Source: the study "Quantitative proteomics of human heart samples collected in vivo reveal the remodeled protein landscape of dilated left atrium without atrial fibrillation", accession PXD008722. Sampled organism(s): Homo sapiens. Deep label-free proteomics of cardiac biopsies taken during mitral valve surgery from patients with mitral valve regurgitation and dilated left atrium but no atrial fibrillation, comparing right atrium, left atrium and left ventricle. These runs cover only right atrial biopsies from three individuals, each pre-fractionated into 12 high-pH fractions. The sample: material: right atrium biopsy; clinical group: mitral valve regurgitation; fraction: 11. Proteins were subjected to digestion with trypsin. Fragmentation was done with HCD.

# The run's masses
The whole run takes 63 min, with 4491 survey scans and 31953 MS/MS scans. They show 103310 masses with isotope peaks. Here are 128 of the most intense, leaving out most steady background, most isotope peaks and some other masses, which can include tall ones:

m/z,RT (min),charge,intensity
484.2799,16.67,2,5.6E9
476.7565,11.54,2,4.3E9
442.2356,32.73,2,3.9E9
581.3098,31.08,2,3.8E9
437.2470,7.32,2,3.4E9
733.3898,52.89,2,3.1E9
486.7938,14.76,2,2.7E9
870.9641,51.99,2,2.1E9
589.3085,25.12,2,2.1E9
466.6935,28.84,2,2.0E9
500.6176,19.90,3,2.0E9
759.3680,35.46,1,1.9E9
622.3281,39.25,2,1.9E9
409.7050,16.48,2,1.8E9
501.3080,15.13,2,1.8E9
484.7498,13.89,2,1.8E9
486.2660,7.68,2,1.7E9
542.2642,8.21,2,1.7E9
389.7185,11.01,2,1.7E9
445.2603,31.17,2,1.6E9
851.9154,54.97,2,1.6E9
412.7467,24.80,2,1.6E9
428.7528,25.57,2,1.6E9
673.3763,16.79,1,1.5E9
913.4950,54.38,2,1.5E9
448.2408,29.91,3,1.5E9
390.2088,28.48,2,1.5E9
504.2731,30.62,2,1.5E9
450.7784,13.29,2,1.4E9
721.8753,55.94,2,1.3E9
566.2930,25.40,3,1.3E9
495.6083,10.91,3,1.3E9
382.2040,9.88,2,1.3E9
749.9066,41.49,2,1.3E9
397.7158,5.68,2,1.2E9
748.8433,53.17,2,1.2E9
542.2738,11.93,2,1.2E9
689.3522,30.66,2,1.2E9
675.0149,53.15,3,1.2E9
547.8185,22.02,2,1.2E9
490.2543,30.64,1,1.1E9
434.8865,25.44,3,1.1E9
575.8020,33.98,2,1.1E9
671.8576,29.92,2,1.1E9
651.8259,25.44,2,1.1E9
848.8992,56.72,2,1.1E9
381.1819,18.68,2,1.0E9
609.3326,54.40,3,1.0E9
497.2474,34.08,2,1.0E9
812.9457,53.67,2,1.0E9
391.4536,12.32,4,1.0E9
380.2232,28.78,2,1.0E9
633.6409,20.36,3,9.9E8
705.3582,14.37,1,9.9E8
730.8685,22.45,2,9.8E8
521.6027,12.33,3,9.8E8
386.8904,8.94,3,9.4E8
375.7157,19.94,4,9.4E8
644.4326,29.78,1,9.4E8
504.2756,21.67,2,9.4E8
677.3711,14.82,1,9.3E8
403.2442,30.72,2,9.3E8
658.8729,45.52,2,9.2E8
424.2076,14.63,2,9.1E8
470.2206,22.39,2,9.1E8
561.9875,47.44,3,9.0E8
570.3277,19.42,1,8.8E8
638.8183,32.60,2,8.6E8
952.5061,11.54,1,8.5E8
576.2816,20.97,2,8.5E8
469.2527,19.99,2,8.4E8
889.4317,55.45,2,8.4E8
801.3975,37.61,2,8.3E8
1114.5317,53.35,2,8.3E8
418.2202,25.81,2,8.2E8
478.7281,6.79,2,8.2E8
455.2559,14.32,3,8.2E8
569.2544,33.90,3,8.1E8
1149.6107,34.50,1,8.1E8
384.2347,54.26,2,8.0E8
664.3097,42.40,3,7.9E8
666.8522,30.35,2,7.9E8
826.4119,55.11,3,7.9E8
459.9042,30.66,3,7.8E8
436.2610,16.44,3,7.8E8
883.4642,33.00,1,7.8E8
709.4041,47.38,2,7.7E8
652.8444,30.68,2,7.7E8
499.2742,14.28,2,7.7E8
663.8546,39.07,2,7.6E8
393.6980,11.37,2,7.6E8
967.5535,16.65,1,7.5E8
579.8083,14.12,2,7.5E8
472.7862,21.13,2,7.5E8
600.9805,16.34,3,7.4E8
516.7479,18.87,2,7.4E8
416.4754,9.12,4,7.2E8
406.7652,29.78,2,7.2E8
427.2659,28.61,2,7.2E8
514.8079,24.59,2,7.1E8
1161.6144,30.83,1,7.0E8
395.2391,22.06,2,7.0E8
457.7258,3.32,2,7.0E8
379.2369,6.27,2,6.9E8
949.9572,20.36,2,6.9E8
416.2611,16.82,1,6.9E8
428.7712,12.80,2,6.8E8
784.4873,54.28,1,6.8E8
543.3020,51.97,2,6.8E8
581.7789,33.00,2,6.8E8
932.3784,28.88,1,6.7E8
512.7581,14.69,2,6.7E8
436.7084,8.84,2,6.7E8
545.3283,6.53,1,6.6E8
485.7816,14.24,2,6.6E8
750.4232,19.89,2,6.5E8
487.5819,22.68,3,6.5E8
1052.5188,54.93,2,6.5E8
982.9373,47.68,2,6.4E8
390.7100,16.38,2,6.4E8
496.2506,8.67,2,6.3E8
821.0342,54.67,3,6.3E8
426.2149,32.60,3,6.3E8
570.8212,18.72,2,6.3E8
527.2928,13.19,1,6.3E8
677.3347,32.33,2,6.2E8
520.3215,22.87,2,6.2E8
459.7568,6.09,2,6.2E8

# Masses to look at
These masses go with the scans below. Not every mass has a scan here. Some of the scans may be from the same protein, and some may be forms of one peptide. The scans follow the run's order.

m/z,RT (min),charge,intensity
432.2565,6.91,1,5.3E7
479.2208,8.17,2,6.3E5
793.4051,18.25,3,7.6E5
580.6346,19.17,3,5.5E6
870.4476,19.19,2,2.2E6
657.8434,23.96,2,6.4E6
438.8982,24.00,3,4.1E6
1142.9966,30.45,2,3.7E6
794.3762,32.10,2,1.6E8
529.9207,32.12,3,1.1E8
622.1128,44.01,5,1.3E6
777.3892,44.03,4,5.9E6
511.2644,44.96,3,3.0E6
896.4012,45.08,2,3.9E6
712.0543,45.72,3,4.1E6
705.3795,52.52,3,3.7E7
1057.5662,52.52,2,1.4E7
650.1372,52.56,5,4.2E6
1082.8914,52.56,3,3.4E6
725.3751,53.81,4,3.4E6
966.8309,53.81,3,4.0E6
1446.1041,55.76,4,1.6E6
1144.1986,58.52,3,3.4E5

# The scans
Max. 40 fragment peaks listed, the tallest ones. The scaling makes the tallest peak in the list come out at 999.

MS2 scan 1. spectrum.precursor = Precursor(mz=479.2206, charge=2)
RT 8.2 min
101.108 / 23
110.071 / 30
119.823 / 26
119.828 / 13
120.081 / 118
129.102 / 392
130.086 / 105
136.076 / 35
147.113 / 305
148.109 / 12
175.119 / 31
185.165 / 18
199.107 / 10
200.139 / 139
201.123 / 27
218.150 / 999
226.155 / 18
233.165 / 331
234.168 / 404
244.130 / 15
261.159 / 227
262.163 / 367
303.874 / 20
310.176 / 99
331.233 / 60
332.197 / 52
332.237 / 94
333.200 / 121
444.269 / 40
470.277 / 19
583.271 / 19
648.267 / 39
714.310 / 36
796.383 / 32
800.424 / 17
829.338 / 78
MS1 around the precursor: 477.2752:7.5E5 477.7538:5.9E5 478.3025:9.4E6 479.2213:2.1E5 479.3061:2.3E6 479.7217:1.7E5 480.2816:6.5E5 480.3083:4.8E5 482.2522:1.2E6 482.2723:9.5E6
Top hit: KDMASN[+0.9840]YK - 0.75
Protein: Myoglobin (MB, P02144), if the peptide is right
Peak labels: {"a1": 101.108, "y1-H2O": 129.102, "y1-NH3": 130.086, "Y immonium": 136.076, "y1": 147.113, "b2": 244.130, "y2": 310.176, "y5": 583.271, "b6": 648.267, "y6": 714.310, "y7": 829.338}

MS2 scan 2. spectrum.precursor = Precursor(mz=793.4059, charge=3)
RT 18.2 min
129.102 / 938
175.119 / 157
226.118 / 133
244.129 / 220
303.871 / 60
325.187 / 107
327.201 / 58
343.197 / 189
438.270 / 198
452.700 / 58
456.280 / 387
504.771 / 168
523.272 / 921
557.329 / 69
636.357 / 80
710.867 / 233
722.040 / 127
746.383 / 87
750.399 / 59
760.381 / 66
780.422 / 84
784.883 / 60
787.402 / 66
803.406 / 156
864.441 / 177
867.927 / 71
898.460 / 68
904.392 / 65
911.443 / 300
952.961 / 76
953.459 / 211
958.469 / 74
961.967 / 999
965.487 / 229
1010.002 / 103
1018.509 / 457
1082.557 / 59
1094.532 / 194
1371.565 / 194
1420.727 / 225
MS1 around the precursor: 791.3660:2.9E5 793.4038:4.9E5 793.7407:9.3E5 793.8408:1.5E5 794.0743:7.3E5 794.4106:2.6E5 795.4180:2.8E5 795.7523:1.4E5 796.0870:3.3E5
Top hit: VDKITSENAPTKETNNIPNHR - 0.99
Protein: Pleckstrin homology domain-containing family A member 5 (PLEKHA5, Q9HAU0)
Peak labels: {"y1": 175.119, "internal-DK": 244.129, "b3-H2O": 325.187, "internal-PTK": 327.201, "b3": 343.197, "b4-H2O": 438.270, "b4": 456.280, "y4": 523.272, "b5": 557.329, "y5": 636.357, "y12(2+)": 710.867, "y19(3+)": 722.040, "y13(2+)": 746.383, "y6": 750.399, "y20(3+)": 760.381, "p-H2O(3+)": 787.402, "y14(2+)": 803.406, "y7": 864.441, "y15(2+)": 867.927, "y16(2+)": 911.443, "y17-H2O(2+)": 952.961, "y17-NH3(2+)": 953.459, "y17(2+)": 961.967, "y8": 965.487, "y18-NH3(2+)": 1010.002, "y18(2+)": 1018.509, "y19(2+)": 1082.557, "y9": 1094.532, "y12": 1420.727}

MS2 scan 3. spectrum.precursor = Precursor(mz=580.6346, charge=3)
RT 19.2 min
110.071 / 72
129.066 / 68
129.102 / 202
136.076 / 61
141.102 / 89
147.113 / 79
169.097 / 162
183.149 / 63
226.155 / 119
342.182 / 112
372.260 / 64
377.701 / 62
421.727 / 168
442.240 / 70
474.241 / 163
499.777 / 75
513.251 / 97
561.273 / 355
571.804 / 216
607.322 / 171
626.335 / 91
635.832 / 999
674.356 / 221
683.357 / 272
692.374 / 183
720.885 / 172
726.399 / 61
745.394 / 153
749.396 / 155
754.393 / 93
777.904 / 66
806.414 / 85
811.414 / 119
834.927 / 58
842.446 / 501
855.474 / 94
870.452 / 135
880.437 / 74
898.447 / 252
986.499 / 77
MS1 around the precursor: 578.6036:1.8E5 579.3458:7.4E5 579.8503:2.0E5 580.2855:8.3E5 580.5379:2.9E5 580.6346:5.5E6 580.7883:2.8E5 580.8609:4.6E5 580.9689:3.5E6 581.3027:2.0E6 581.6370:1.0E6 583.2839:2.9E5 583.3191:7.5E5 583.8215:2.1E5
Top hit: RAGGGGGLGAGSPALSGGQGR - 0.99
Protein: Ras-related protein Rab-12 (RAB12, Q6IQ22)
Peak labels: {"internal-AG": 129.066, "internal-PA-CO": 141.102, "internal-PA": 169.097, "b10(2+)": 377.701, "y9(2+)": 421.727, "y5": 474.241, "b7": 513.251, "y6": 561.273, "b8": 626.335, "y7": 674.356, "b9": 683.357, "a10": 726.399, "y8": 745.394, "b10": 754.393, "b11": 811.414, "y9": 842.446, "p(2+)": 870.452, "b12-H2O": 880.437, "b12": 898.447, "y11": 986.499}

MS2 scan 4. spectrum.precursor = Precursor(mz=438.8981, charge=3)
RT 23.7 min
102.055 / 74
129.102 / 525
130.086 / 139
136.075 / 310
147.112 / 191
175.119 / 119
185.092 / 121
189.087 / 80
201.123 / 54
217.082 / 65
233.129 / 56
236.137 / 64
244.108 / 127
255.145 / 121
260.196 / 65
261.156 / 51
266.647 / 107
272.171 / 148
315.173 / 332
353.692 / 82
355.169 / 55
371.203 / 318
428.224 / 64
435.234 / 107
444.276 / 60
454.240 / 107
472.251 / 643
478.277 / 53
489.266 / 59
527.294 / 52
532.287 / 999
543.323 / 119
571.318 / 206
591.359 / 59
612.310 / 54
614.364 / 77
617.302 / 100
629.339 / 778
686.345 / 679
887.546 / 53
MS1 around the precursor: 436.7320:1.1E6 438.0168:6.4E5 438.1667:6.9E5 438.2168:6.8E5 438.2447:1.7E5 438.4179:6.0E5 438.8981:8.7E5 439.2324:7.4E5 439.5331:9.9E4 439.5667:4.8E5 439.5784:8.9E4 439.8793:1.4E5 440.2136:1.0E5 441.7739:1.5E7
Top hit: RVDTVDPPYPR - 0.99
Protein: Vitronectin (VTN, P04004)
Peak labels: {"Y immonium": 136.075, "y1": 175.119, "internal-DT-CO": 189.087, "internal-TV": 201.123, "internal-DT": 217.082, "y2-NH3": 255.145, "y4(2+)": 266.647, "y2": 272.171, "y5(2+)": 315.173, "b3": 371.203, "y3": 435.234, "b4-H2O": 454.240, "b4": 472.251, "y4": 532.287, "a5": 543.323, "b5": 571.318, "y5-NH3": 612.310, "y5": 629.339, "b6": 686.345}

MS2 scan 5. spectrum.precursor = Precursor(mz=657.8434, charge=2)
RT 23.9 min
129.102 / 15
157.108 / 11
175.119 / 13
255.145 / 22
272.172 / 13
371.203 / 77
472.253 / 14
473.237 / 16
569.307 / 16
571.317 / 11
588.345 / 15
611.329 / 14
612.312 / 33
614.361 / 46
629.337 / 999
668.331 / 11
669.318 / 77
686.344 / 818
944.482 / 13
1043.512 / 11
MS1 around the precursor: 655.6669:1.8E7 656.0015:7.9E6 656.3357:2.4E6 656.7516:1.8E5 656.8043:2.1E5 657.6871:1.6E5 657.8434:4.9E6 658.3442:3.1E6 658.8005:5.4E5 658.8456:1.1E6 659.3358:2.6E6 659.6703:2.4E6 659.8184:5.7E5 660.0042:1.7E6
Same neutral mass as scan 4, in a different charge state and at about the same time. The peaks in common include that scan's b3, b4, b5, b6, y1, y2 and y5.
Top hit: RVDTVDPPYPR - 0.99
Protein: Vitronectin (VTN, P04004)
Peak labels: {"y1-H2O": 157.108, "y1": 175.119, "y2-NH3": 255.145, "y2": 272.172, "b3": 371.203, "b4": 472.253, "b5": 571.317, "y5-NH3": 612.312, "y5": 629.337, "b6-H2O": 668.331, "b6-NH3": 669.318, "b6": 686.344, "y8": 944.482, "b9": 1043.512}

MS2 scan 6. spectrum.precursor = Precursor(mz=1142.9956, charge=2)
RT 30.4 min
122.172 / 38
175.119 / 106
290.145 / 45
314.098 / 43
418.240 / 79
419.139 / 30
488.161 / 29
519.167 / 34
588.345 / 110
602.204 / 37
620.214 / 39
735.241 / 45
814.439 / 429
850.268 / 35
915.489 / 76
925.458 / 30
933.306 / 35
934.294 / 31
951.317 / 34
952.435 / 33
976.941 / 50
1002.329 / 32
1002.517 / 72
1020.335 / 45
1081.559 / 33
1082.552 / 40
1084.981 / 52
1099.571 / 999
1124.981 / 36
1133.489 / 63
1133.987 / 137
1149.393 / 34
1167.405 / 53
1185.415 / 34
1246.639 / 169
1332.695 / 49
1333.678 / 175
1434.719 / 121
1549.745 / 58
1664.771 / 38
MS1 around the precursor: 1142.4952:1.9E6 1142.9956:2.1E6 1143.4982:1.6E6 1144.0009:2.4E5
Top hit: DSESSNDDTSFPSTPEGIKDR isolated at M+1 - 0.99
Protein: Reticulon-4 (RTN4, Q9NQC3)
Peak labels: {"y1": 175.119, "y2": 290.145, "b3-H2O": 314.098, "y3": 418.240, "b4": 419.139, "b5-H2O": 488.161, "y5": 588.345, "b6-H2O": 602.204, "b6": 620.214, "b7": 735.241, "y7": 814.439, "b8": 850.268, "y8": 915.489, "b9-H2O": 933.306, "b9-NH3": 934.294, "b9": 951.317, "y18(2+)": 976.941, "y9": 1002.517, "b10-H2O": 1020.335, "y10-H2O": 1081.559, "y10-NH3": 1082.552, "y20(2+)": 1084.981, "y10": 1099.571, "p-H2O(2+)": 1133.489, "p-NH3(2+)": 1133.987, "b11-H2O": 1167.405, "b11": 1185.415, "y11": 1246.639, "y12": 1333.678, "y13": 1434.719, "y14": 1549.745, "y15": 1664.771}

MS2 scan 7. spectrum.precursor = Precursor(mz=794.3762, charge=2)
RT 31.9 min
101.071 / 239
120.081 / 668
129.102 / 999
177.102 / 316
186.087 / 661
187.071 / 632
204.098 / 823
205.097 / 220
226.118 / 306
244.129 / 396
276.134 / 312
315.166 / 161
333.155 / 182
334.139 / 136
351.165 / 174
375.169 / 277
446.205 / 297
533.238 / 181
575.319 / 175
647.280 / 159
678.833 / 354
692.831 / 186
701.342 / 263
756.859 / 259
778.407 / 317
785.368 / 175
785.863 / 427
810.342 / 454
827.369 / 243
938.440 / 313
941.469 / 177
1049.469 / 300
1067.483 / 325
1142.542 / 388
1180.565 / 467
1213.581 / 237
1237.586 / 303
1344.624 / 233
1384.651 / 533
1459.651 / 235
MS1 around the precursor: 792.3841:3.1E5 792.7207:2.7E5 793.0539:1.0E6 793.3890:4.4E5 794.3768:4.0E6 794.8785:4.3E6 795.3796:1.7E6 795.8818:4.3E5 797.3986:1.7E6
Top hit: KDMASNYKELGFQG - 0.99
Protein: Myoglobin (MB, P02144)
Peak labels: {"Q immonium": 101.071, "F immonium": 120.081, "internal-GF-CO": 177.102, "y2-H2O": 186.087, "y2-NH3": 187.071, "y2": 204.098, "internal-GF": 205.097, "b2-H2O": 226.118, "b2": 244.129, "internal-FQ": 276.134, "y3-H2O": 333.155, "y3-NH3": 334.139, "y3": 351.165, "b3": 375.169, "b4": 446.205, "b5": 533.238, "b6": 647.280, "b12(2+)": 692.831, "b13(2+)": 756.859, "y7": 778.407, "p-H2O(2+)": 785.368, "p-NH3(2+)": 785.863, "b7": 810.342, "b8": 938.440, "y8": 941.469, "b9-H2O": 1049.469, "b9": 1067.483, "y10": 1142.542, "b10": 1180.565, "y11": 1213.581, "b11": 1237.586, "y12": 1344.624, "b12": 1384.651, "y13": 1459.651}

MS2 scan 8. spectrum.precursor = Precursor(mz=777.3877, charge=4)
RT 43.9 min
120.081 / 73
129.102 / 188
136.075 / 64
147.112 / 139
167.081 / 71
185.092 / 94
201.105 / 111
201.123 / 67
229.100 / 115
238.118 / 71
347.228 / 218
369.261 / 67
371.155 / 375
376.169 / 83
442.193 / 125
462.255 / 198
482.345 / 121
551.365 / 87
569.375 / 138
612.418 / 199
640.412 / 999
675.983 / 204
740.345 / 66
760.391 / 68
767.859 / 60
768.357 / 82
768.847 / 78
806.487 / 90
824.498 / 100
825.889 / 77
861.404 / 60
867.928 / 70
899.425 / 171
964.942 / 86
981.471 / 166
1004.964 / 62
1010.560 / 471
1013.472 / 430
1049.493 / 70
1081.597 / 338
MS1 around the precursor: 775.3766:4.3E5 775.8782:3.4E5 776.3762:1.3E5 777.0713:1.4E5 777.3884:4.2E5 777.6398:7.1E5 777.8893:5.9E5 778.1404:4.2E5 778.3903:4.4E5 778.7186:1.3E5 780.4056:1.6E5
Top hit: RVIISAPSADAPMFVM[+15.9949]GVNHEKYDN[+0.9840]SLK - 0.90; else RVIISAPSADAPM[+15.9949]FVMGVNHEKYDN[+0.9840]SLK - 0.05
Protein: Glyceraldehyde-3-phosphate dehydrogenase (GAPDH, P04406)
Peak labels (first sequence): {"b2-NH3(2+)": 120.081, "y1-H2O": 129.102, "Y immonium": 136.075, "y1": 147.112, "internal-PS-H2O": 167.081, "internal-PS": 185.092, "internal-PM-CO": 201.105, "internal-IS": 201.123, "internal-PM": 229.100, "y3": 347.228, "b3": 369.261, "internal-PSAD": 371.155, "internal-PMF": 376.169, "internal-PSADA": 442.193, "y4": 462.255, "b4": 482.345, "b5-H2O": 551.365, "b5": 569.375, "a6": 612.418, "b6": 640.412, "y17(3+)": 675.983, "y6": 740.345, "b8-H2O": 806.487, "b8": 824.498, "y14(2+)": 825.889, "y15(2+)": 899.425, "y16(2+)": 964.942, "y17-CH4SO(2+)": 981.471, "y17-NH3(2+)": 1004.964, "b10": 1010.560, "y17(2+)": 1013.472, "b11": 1081.597}

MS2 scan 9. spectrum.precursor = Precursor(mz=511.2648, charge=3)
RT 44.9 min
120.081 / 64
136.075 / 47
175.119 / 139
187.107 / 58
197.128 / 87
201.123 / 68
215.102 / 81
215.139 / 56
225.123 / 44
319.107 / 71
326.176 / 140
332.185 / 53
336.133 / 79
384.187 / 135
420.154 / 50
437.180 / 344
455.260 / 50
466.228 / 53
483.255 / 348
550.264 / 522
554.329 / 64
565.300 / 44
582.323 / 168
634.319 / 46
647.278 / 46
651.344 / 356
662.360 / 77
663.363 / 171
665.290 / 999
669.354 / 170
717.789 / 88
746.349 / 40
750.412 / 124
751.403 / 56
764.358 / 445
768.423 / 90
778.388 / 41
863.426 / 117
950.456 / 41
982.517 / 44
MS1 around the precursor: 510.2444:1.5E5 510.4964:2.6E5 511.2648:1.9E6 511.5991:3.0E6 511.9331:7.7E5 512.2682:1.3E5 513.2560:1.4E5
Top hit: VPTANVSVVDLTC[+57.0215]R[+0.9840] - 0.55
Protein: Glyceraldehyde-3-phosphate dehydrogenase (GAPDH, P04406), if the peptide is right
Peak labels: {"internal-VS": 187.107, "b2": 197.128, "internal-VD": 215.102, "internal-LT": 215.139, "y2-NH3": 319.107, "y2": 336.133, "internal-PTAN": 384.187, "y3-NH3": 420.154, "y3": 437.180, "a5": 455.260, "b5-NH3": 466.228, "b5": 483.255, "y4": 550.264, "a6": 554.329, "b6-NH3": 565.300, "b6": 582.323, "y5-H2O": 647.278, "b7-H2O": 651.344, "y5": 665.290, "b7": 669.354, "y6-H2O": 746.349, "b8-H2O": 750.412, "b8-NH3": 751.403, "y6": 764.358, "b8": 768.423, "y7": 863.426, "y8": 950.456, "b10": 982.517}

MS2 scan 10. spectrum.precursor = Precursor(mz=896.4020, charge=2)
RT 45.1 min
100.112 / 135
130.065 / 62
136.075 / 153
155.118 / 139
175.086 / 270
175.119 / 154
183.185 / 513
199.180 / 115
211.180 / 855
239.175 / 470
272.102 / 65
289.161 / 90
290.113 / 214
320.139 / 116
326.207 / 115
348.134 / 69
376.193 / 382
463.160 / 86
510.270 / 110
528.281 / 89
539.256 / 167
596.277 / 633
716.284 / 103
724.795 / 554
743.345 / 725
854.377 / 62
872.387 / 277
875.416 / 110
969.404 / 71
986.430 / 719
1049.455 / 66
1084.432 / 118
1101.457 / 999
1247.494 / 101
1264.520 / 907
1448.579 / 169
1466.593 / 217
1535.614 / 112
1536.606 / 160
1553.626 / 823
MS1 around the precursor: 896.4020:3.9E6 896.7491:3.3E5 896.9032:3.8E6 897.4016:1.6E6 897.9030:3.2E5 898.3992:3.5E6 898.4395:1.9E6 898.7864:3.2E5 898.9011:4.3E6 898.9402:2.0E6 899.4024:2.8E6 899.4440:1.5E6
Top hit: [+27.9949]-LISWYDNEFGYSNR - 0.65; else LIS[+27.9949]WYDNEFGYSNR - 0.25
Protein: Glyceraldehyde-3-phosphate dehydrogenase (GAPDH, P04406)
Peak labels (first sequence): {"Y immonium": 136.075, "y1": 175.119, "y2": 289.161, "y3": 376.193, "b4-H2O": 510.270, "b4": 528.281, "y4": 539.256, "y5": 596.277, "y6": 743.345, "y7-H2O": 854.377, "y7": 872.387, "y8-NH3": 969.404, "y8": 986.430, "b8": 1049.455, "y9-NH3": 1084.432, "y9": 1101.457, "y10-NH3": 1247.494, "y10": 1264.520}

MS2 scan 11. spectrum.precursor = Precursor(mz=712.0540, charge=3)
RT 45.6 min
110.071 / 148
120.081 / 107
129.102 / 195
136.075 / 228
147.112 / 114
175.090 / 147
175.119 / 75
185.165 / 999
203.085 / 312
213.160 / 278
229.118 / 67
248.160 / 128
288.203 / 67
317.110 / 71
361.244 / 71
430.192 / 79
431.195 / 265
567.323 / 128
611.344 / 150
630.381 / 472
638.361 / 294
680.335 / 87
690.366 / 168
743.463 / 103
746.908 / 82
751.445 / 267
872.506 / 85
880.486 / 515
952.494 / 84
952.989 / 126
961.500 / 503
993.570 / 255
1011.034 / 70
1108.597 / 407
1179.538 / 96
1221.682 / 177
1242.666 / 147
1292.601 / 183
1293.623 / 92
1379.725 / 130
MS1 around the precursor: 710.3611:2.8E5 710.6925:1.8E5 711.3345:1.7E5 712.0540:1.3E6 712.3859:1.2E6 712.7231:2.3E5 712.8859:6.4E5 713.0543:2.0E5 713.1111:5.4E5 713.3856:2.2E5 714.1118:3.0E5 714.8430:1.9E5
Top hit: LVSN[+0.9840]NILHNQQELPTALTK - 0.55; else LVSNN[+0.9840]ILHNQQELPTALTK - 0.45
Protein: Reticulon-4 (RTN4, Q9NQC3)
Peak labels (first sequence): {"H immonium": 110.071, "y1-H2O": 129.102, "y1": 147.112, "a2": 185.165, "b2": 213.160, "y2": 248.160, "internal-SN[+0.9840]N": 317.110, "y3": 361.244, "internal-SN[+0.9840]NI": 430.192, "y6": 630.381, "y12(2+)": 690.366, "y7": 743.463, "y13(2+)": 746.908, "y8": 872.506, "y17-H2O(2+)": 952.494, "y17-NH3(2+)": 952.989, "y17(2+)": 961.500, "y18(2+)": 1011.034, "y11": 1242.666, "y12": 1379.725}

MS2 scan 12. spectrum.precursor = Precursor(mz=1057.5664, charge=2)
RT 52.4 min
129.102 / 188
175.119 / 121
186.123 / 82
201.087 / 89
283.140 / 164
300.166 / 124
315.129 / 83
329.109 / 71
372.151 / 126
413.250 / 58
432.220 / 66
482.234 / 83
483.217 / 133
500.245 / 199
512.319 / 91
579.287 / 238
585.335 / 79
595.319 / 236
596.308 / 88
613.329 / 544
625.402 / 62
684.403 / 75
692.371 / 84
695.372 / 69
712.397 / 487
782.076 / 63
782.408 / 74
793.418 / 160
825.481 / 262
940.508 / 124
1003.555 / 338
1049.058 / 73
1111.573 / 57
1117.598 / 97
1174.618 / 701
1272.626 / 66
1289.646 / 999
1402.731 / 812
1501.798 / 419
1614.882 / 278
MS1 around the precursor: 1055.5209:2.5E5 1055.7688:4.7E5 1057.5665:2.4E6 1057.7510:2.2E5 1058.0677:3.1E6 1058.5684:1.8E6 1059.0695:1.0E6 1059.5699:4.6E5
Top hit: AENGKLVIN[+0.9840]GNPITIFQER - 0.99
Protein: Glyceraldehyde-3-phosphate dehydrogenase (GAPDH, P04406)
Peak labels: {"y1": 175.119, "internal-GK": 186.123, "b2": 201.087, "internal-NGK": 300.166, "b3": 315.129, "b4": 372.151, "internal-NGKL": 413.250, "y3": 432.220, "b5-H2O": 482.234, "b5-NH3": 483.217, "b5": 500.245, "y4": 579.287, "a6": 585.335, "b6-H2O": 595.319, "b6-NH3": 596.308, "b6": 613.329, "a7": 684.403, "y5": 692.371, "b7-NH3": 695.372, "b7": 712.397, "y6": 793.418, "b8": 825.481, "b9": 940.508, "y8": 1003.555, "p-NH3(2+)": 1049.058, "b11": 1111.573, "y9": 1117.598, "y10": 1174.618, "y11-NH3": 1272.626, "y11": 1289.646, "y12": 1402.731, "y13": 1501.798, "y14": 1614.882}

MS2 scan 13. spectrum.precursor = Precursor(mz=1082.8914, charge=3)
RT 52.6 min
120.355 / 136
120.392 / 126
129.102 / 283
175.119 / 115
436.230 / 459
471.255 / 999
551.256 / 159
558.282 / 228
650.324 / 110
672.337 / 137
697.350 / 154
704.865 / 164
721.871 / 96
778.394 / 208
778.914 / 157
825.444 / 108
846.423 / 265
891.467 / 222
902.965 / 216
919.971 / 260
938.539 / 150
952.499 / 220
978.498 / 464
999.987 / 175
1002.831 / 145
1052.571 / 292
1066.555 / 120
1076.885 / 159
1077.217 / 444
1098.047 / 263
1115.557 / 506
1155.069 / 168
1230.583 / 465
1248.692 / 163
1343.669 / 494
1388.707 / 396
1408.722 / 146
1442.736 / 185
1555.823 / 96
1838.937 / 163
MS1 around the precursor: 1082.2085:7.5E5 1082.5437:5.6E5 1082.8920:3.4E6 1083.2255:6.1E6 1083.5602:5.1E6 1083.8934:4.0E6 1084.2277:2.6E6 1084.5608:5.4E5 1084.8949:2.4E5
Top hit: KLGGDPEKINPVC[+57.0215]PADLVIDHSIQVDFNR - 0.99
Protein: Cytoplasmic aconitate hydratase (ACO1, P21399)
Peak labels: {"y1": 175.119, "y3": 436.230, "b5": 471.255, "y4": 551.256, "y9(2+)": 558.282, "y5": 650.324, "y11(2+)": 672.337, "b7": 697.350, "b13(2+)": 704.865, "y12(2+)": 721.871, "b8": 825.444, "b16(2+)": 846.423, "y7": 891.467, "b17(2+)": 902.965, "y16(2+)": 919.971, "b18(2+)": 952.499, "y8": 978.498, "y17(2+)": 999.987, "b10": 1052.571, "b20(2+)": 1066.555, "p-H2O(3+)": 1076.885, "p-NH3(3+)": 1077.217, "y19(2+)": 1098.047, "y9": 1115.557, "y20(2+)": 1155.069, "y10": 1230.583, "b12": 1248.692, "y11": 1343.669, "y24(2+)": 1388.707, "b13": 1408.722, "y12": 1442.736, "y13": 1555.823, "y16": 1838.937}

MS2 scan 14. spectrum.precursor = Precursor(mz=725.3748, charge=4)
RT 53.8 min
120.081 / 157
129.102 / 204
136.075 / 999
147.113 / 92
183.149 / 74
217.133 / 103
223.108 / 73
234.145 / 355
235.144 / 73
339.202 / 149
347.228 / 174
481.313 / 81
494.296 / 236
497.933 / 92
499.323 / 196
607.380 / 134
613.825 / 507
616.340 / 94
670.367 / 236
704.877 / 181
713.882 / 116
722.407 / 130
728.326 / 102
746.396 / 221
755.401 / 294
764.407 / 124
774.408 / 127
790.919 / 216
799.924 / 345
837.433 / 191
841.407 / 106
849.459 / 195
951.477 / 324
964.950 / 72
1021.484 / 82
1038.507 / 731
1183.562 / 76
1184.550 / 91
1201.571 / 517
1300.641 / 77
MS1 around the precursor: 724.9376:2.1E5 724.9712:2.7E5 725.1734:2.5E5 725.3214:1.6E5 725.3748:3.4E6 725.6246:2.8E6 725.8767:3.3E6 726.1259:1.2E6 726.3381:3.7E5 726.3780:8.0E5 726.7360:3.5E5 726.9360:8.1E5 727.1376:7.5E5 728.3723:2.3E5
Top hit: KEKIPLQMEELSTAVYSNDDLFISK - 0.99
Protein: Reticulon-4 (RTN4, Q9NQC3)
Peak labels: {"F immonium": 120.081, "y1-H2O": 129.102, "Y immonium": 136.075, "y1": 147.113, "y2": 234.145, "internal-PLQ": 339.202, "y3": 347.228, "b4-H2O": 481.313, "y4": 494.296, "b4": 499.323, "y5": 607.380, "b10(2+)": 613.825, "b11(2+)": 670.367, "b12-H2O(2+)": 704.877, "b12(2+)": 713.882, "y6": 722.407, "internal-PLQMEE": 728.326, "b13-H2O(2+)": 755.401, "b13(2+)": 764.407, "b14-H2O(2+)": 790.919, "b14(2+)": 799.924, "y7": 837.433, "b15(2+)": 849.459, "y8": 951.477, "y9-NH3": 1021.484, "y9": 1038.507, "y10-H2O": 1183.562, "y10-NH3": 1184.550, "y10": 1201.571, "y11": 1300.641}

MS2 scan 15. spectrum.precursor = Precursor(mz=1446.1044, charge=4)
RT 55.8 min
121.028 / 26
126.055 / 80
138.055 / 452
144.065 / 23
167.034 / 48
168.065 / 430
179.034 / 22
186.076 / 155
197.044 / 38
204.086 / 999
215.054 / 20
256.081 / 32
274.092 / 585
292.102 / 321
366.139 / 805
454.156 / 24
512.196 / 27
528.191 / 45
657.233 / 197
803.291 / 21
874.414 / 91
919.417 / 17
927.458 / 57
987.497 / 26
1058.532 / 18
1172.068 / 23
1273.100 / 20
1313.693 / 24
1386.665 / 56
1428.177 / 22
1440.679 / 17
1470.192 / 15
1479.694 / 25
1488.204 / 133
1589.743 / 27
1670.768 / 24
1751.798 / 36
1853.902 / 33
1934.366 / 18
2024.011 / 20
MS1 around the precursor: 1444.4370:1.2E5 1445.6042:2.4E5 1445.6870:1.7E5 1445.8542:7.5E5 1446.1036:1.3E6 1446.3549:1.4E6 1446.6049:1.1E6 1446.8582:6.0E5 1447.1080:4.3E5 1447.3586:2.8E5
Top hit: N[+3007.0580]ISDGFDGIPDNVDAALALPAHSYSGR isolated at M+2 - 0.90
Protein: Vitronectin (VTN, P04004)
Peak labels: {"HexNAc fragment oxonium": 138.055, "HexNAc fragment oxonium": 144.065, "HexNAc-2H2O oxonium": 168.065, "HexNAc-H2O oxonium": 186.076, "HexNAc oxonium": 204.086, "NeuAc-H2O oxonium": 274.092, "NeuAc oxonium": 292.102, "HexHexNAc oxonium": 366.139, "HexHexNAcFuc oxonium": 512.196, "Hex2HexNAc oxonium": 528.191, "HexHexNAcNeuAc oxonium": 657.233, "y8": 874.414, "b9": 919.417, "y18(2+)": 927.458, "y9": 987.497, "y10": 1058.532, "y23(2+)": 1172.068, "y25(2+)": 1273.100, "y13": 1313.693, "Y0(2+)": 1386.665, "Y1(2+)": 1488.204, "Y2(2+)": 1589.743, "Y3(2+)": 1670.768, "Y4(2+)": 1751.798, "y18": 1853.902, "y20": 2024.011}

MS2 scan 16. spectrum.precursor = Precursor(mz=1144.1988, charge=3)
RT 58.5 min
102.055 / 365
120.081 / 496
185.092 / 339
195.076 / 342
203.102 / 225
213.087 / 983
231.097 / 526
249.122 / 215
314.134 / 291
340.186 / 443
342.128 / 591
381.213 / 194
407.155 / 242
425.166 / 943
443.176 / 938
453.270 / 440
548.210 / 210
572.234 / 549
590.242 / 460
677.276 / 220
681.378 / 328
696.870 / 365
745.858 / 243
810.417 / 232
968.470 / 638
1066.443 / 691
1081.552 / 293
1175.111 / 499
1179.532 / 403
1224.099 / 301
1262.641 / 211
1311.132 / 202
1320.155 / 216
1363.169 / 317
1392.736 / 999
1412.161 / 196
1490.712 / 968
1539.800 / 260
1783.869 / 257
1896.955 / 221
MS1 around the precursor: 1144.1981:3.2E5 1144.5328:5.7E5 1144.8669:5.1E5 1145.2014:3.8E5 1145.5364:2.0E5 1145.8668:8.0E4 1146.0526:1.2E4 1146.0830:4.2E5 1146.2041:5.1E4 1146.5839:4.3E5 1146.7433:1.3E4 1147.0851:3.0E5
Top hit: ETETFSDSSPIEIIDEFPTLISSKTDS[+79.9663]FSK - 0.75; else ETETFSDSSPIEIIDEFPTLISS[+79.9663]KTDSFSK - 0.05
Protein: Reticulon-4 (RTN4, Q9NQC3)
Peak labels (first sequence): {"a1": 102.055, "F immonium": 120.081, "internal-SP": 185.092, "a2": 203.102, "b2-H2O": 213.087, "b2": 231.097, "internal-TF": 249.122, "internal-PIE": 340.186, "b3-H2O": 342.128, "y3": 381.213, "b4-H2O": 443.176, "internal-PIEI": 453.270, "y4": 548.210, "b5-H2O": 590.242, "b6-H2O": 677.276, "internal-PIEIID": 681.378, "y13-H3PO4(2+)": 696.870, "y13(2+)": 745.858, "y9-H3PO4": 968.470, "y9": 1066.443, "y10-H3PO4": 1081.552, "y21-H3PO4(2+)": 1175.111, "y10": 1179.532, "y21(2+)": 1224.099, "y23(2+)": 1311.132, "y25-H3PO4(2+)": 1363.169, "y13-H3PO4": 1392.736, "y25(2+)": 1412.161, "y13": 1490.712, "y14-H3PO4": 1539.800, "y16-H3PO4": 1783.869, "y17-H3PO4": 1896.955}

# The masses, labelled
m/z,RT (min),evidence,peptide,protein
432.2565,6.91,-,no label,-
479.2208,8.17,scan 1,KDMASN[+0.9840]YK (uncertain),"MB, if the peptide is right"
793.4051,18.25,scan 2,VDKITSENAPTKETNNIPNHR,PLEKHA5
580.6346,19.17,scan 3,RAGGGGGLGAGSPALSGGQGR,RAB12
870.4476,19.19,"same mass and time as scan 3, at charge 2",RAGGGGGLGAGSPALSGGQGR,RAB12
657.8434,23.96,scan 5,RVDTVDPPYPR,VTN
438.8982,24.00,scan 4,RVDTVDPPYPR,VTN
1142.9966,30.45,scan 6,DSESSNDDTSFPSTPEGIKDR isolated at M+1,RTN4
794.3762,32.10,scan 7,KDMASNYKELGFQG,MB
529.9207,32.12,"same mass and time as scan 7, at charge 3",KDMASNYKELGFQG,MB
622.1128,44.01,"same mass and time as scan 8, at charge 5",RVIISAPSADAPMFVM[+15.9949]GVNHEKYDN[+0.9840]SLK (site uncertain),GAPDH
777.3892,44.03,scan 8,RVIISAPSADAPMFVM[+15.9949]GVNHEKYDN[+0.9840]SLK (site uncertain),GAPDH
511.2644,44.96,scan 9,VPTANVSVVDLTC[+57.0215]R[+0.9840] (uncertain),"GAPDH, if the peptide is right"
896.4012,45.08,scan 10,[+27.9949]-LISWYDNEFGYSNR (site uncertain),GAPDH
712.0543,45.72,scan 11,LVSN[+0.9840]NILHNQQELPTALTK (site uncertain),RTN4
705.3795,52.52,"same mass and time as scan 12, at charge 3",AENGKLVIN[+0.9840]GNPITIFQER,GAPDH
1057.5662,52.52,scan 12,AENGKLVIN[+0.9840]GNPITIFQER,GAPDH
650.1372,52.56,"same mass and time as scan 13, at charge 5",KLGGDPEKINPVC[+57.0215]PADLVIDHSIQVDFNR,ACO1
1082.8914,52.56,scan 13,KLGGDPEKINPVC[+57.0215]PADLVIDHSIQVDFNR,ACO1
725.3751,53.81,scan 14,KEKIPLQMEELSTAVYSNDDLFISK,RTN4
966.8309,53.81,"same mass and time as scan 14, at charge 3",KEKIPLQMEELSTAVYSNDDLFISK,RTN4
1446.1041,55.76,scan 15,N[+3007.0580]ISDGFDGIPDNVDAALALPAHSYSGR isolated at M+2,VTN
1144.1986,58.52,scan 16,ETETFSDSSPIEIIDEFPTLISSKTDS[+79.9663]FSK (site uncertain),RTN4

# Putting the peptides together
- Scans 4, 5 and 15: 2 peptides of Vitronectin (VTN, P04004). These scans cover residues 242-268 and 453-463 of its 478 residues.
- Scans 6, 11, 14 and 16: 4 peptides of Reticulon-4 (RTN4, Q9NQC3). These scans cover residues 334-352, 437-457, 825-849 and 855-884 of its 1192 residues.
- Scans 8, 10 and 12: 3 peptides of Glyceraldehyde-3-phosphate dehydrogenase (GAPDH, P04406). These scans cover residues 62-80, 118-145 and 310-323 of its 335 residues. Scan 9 may belong here too.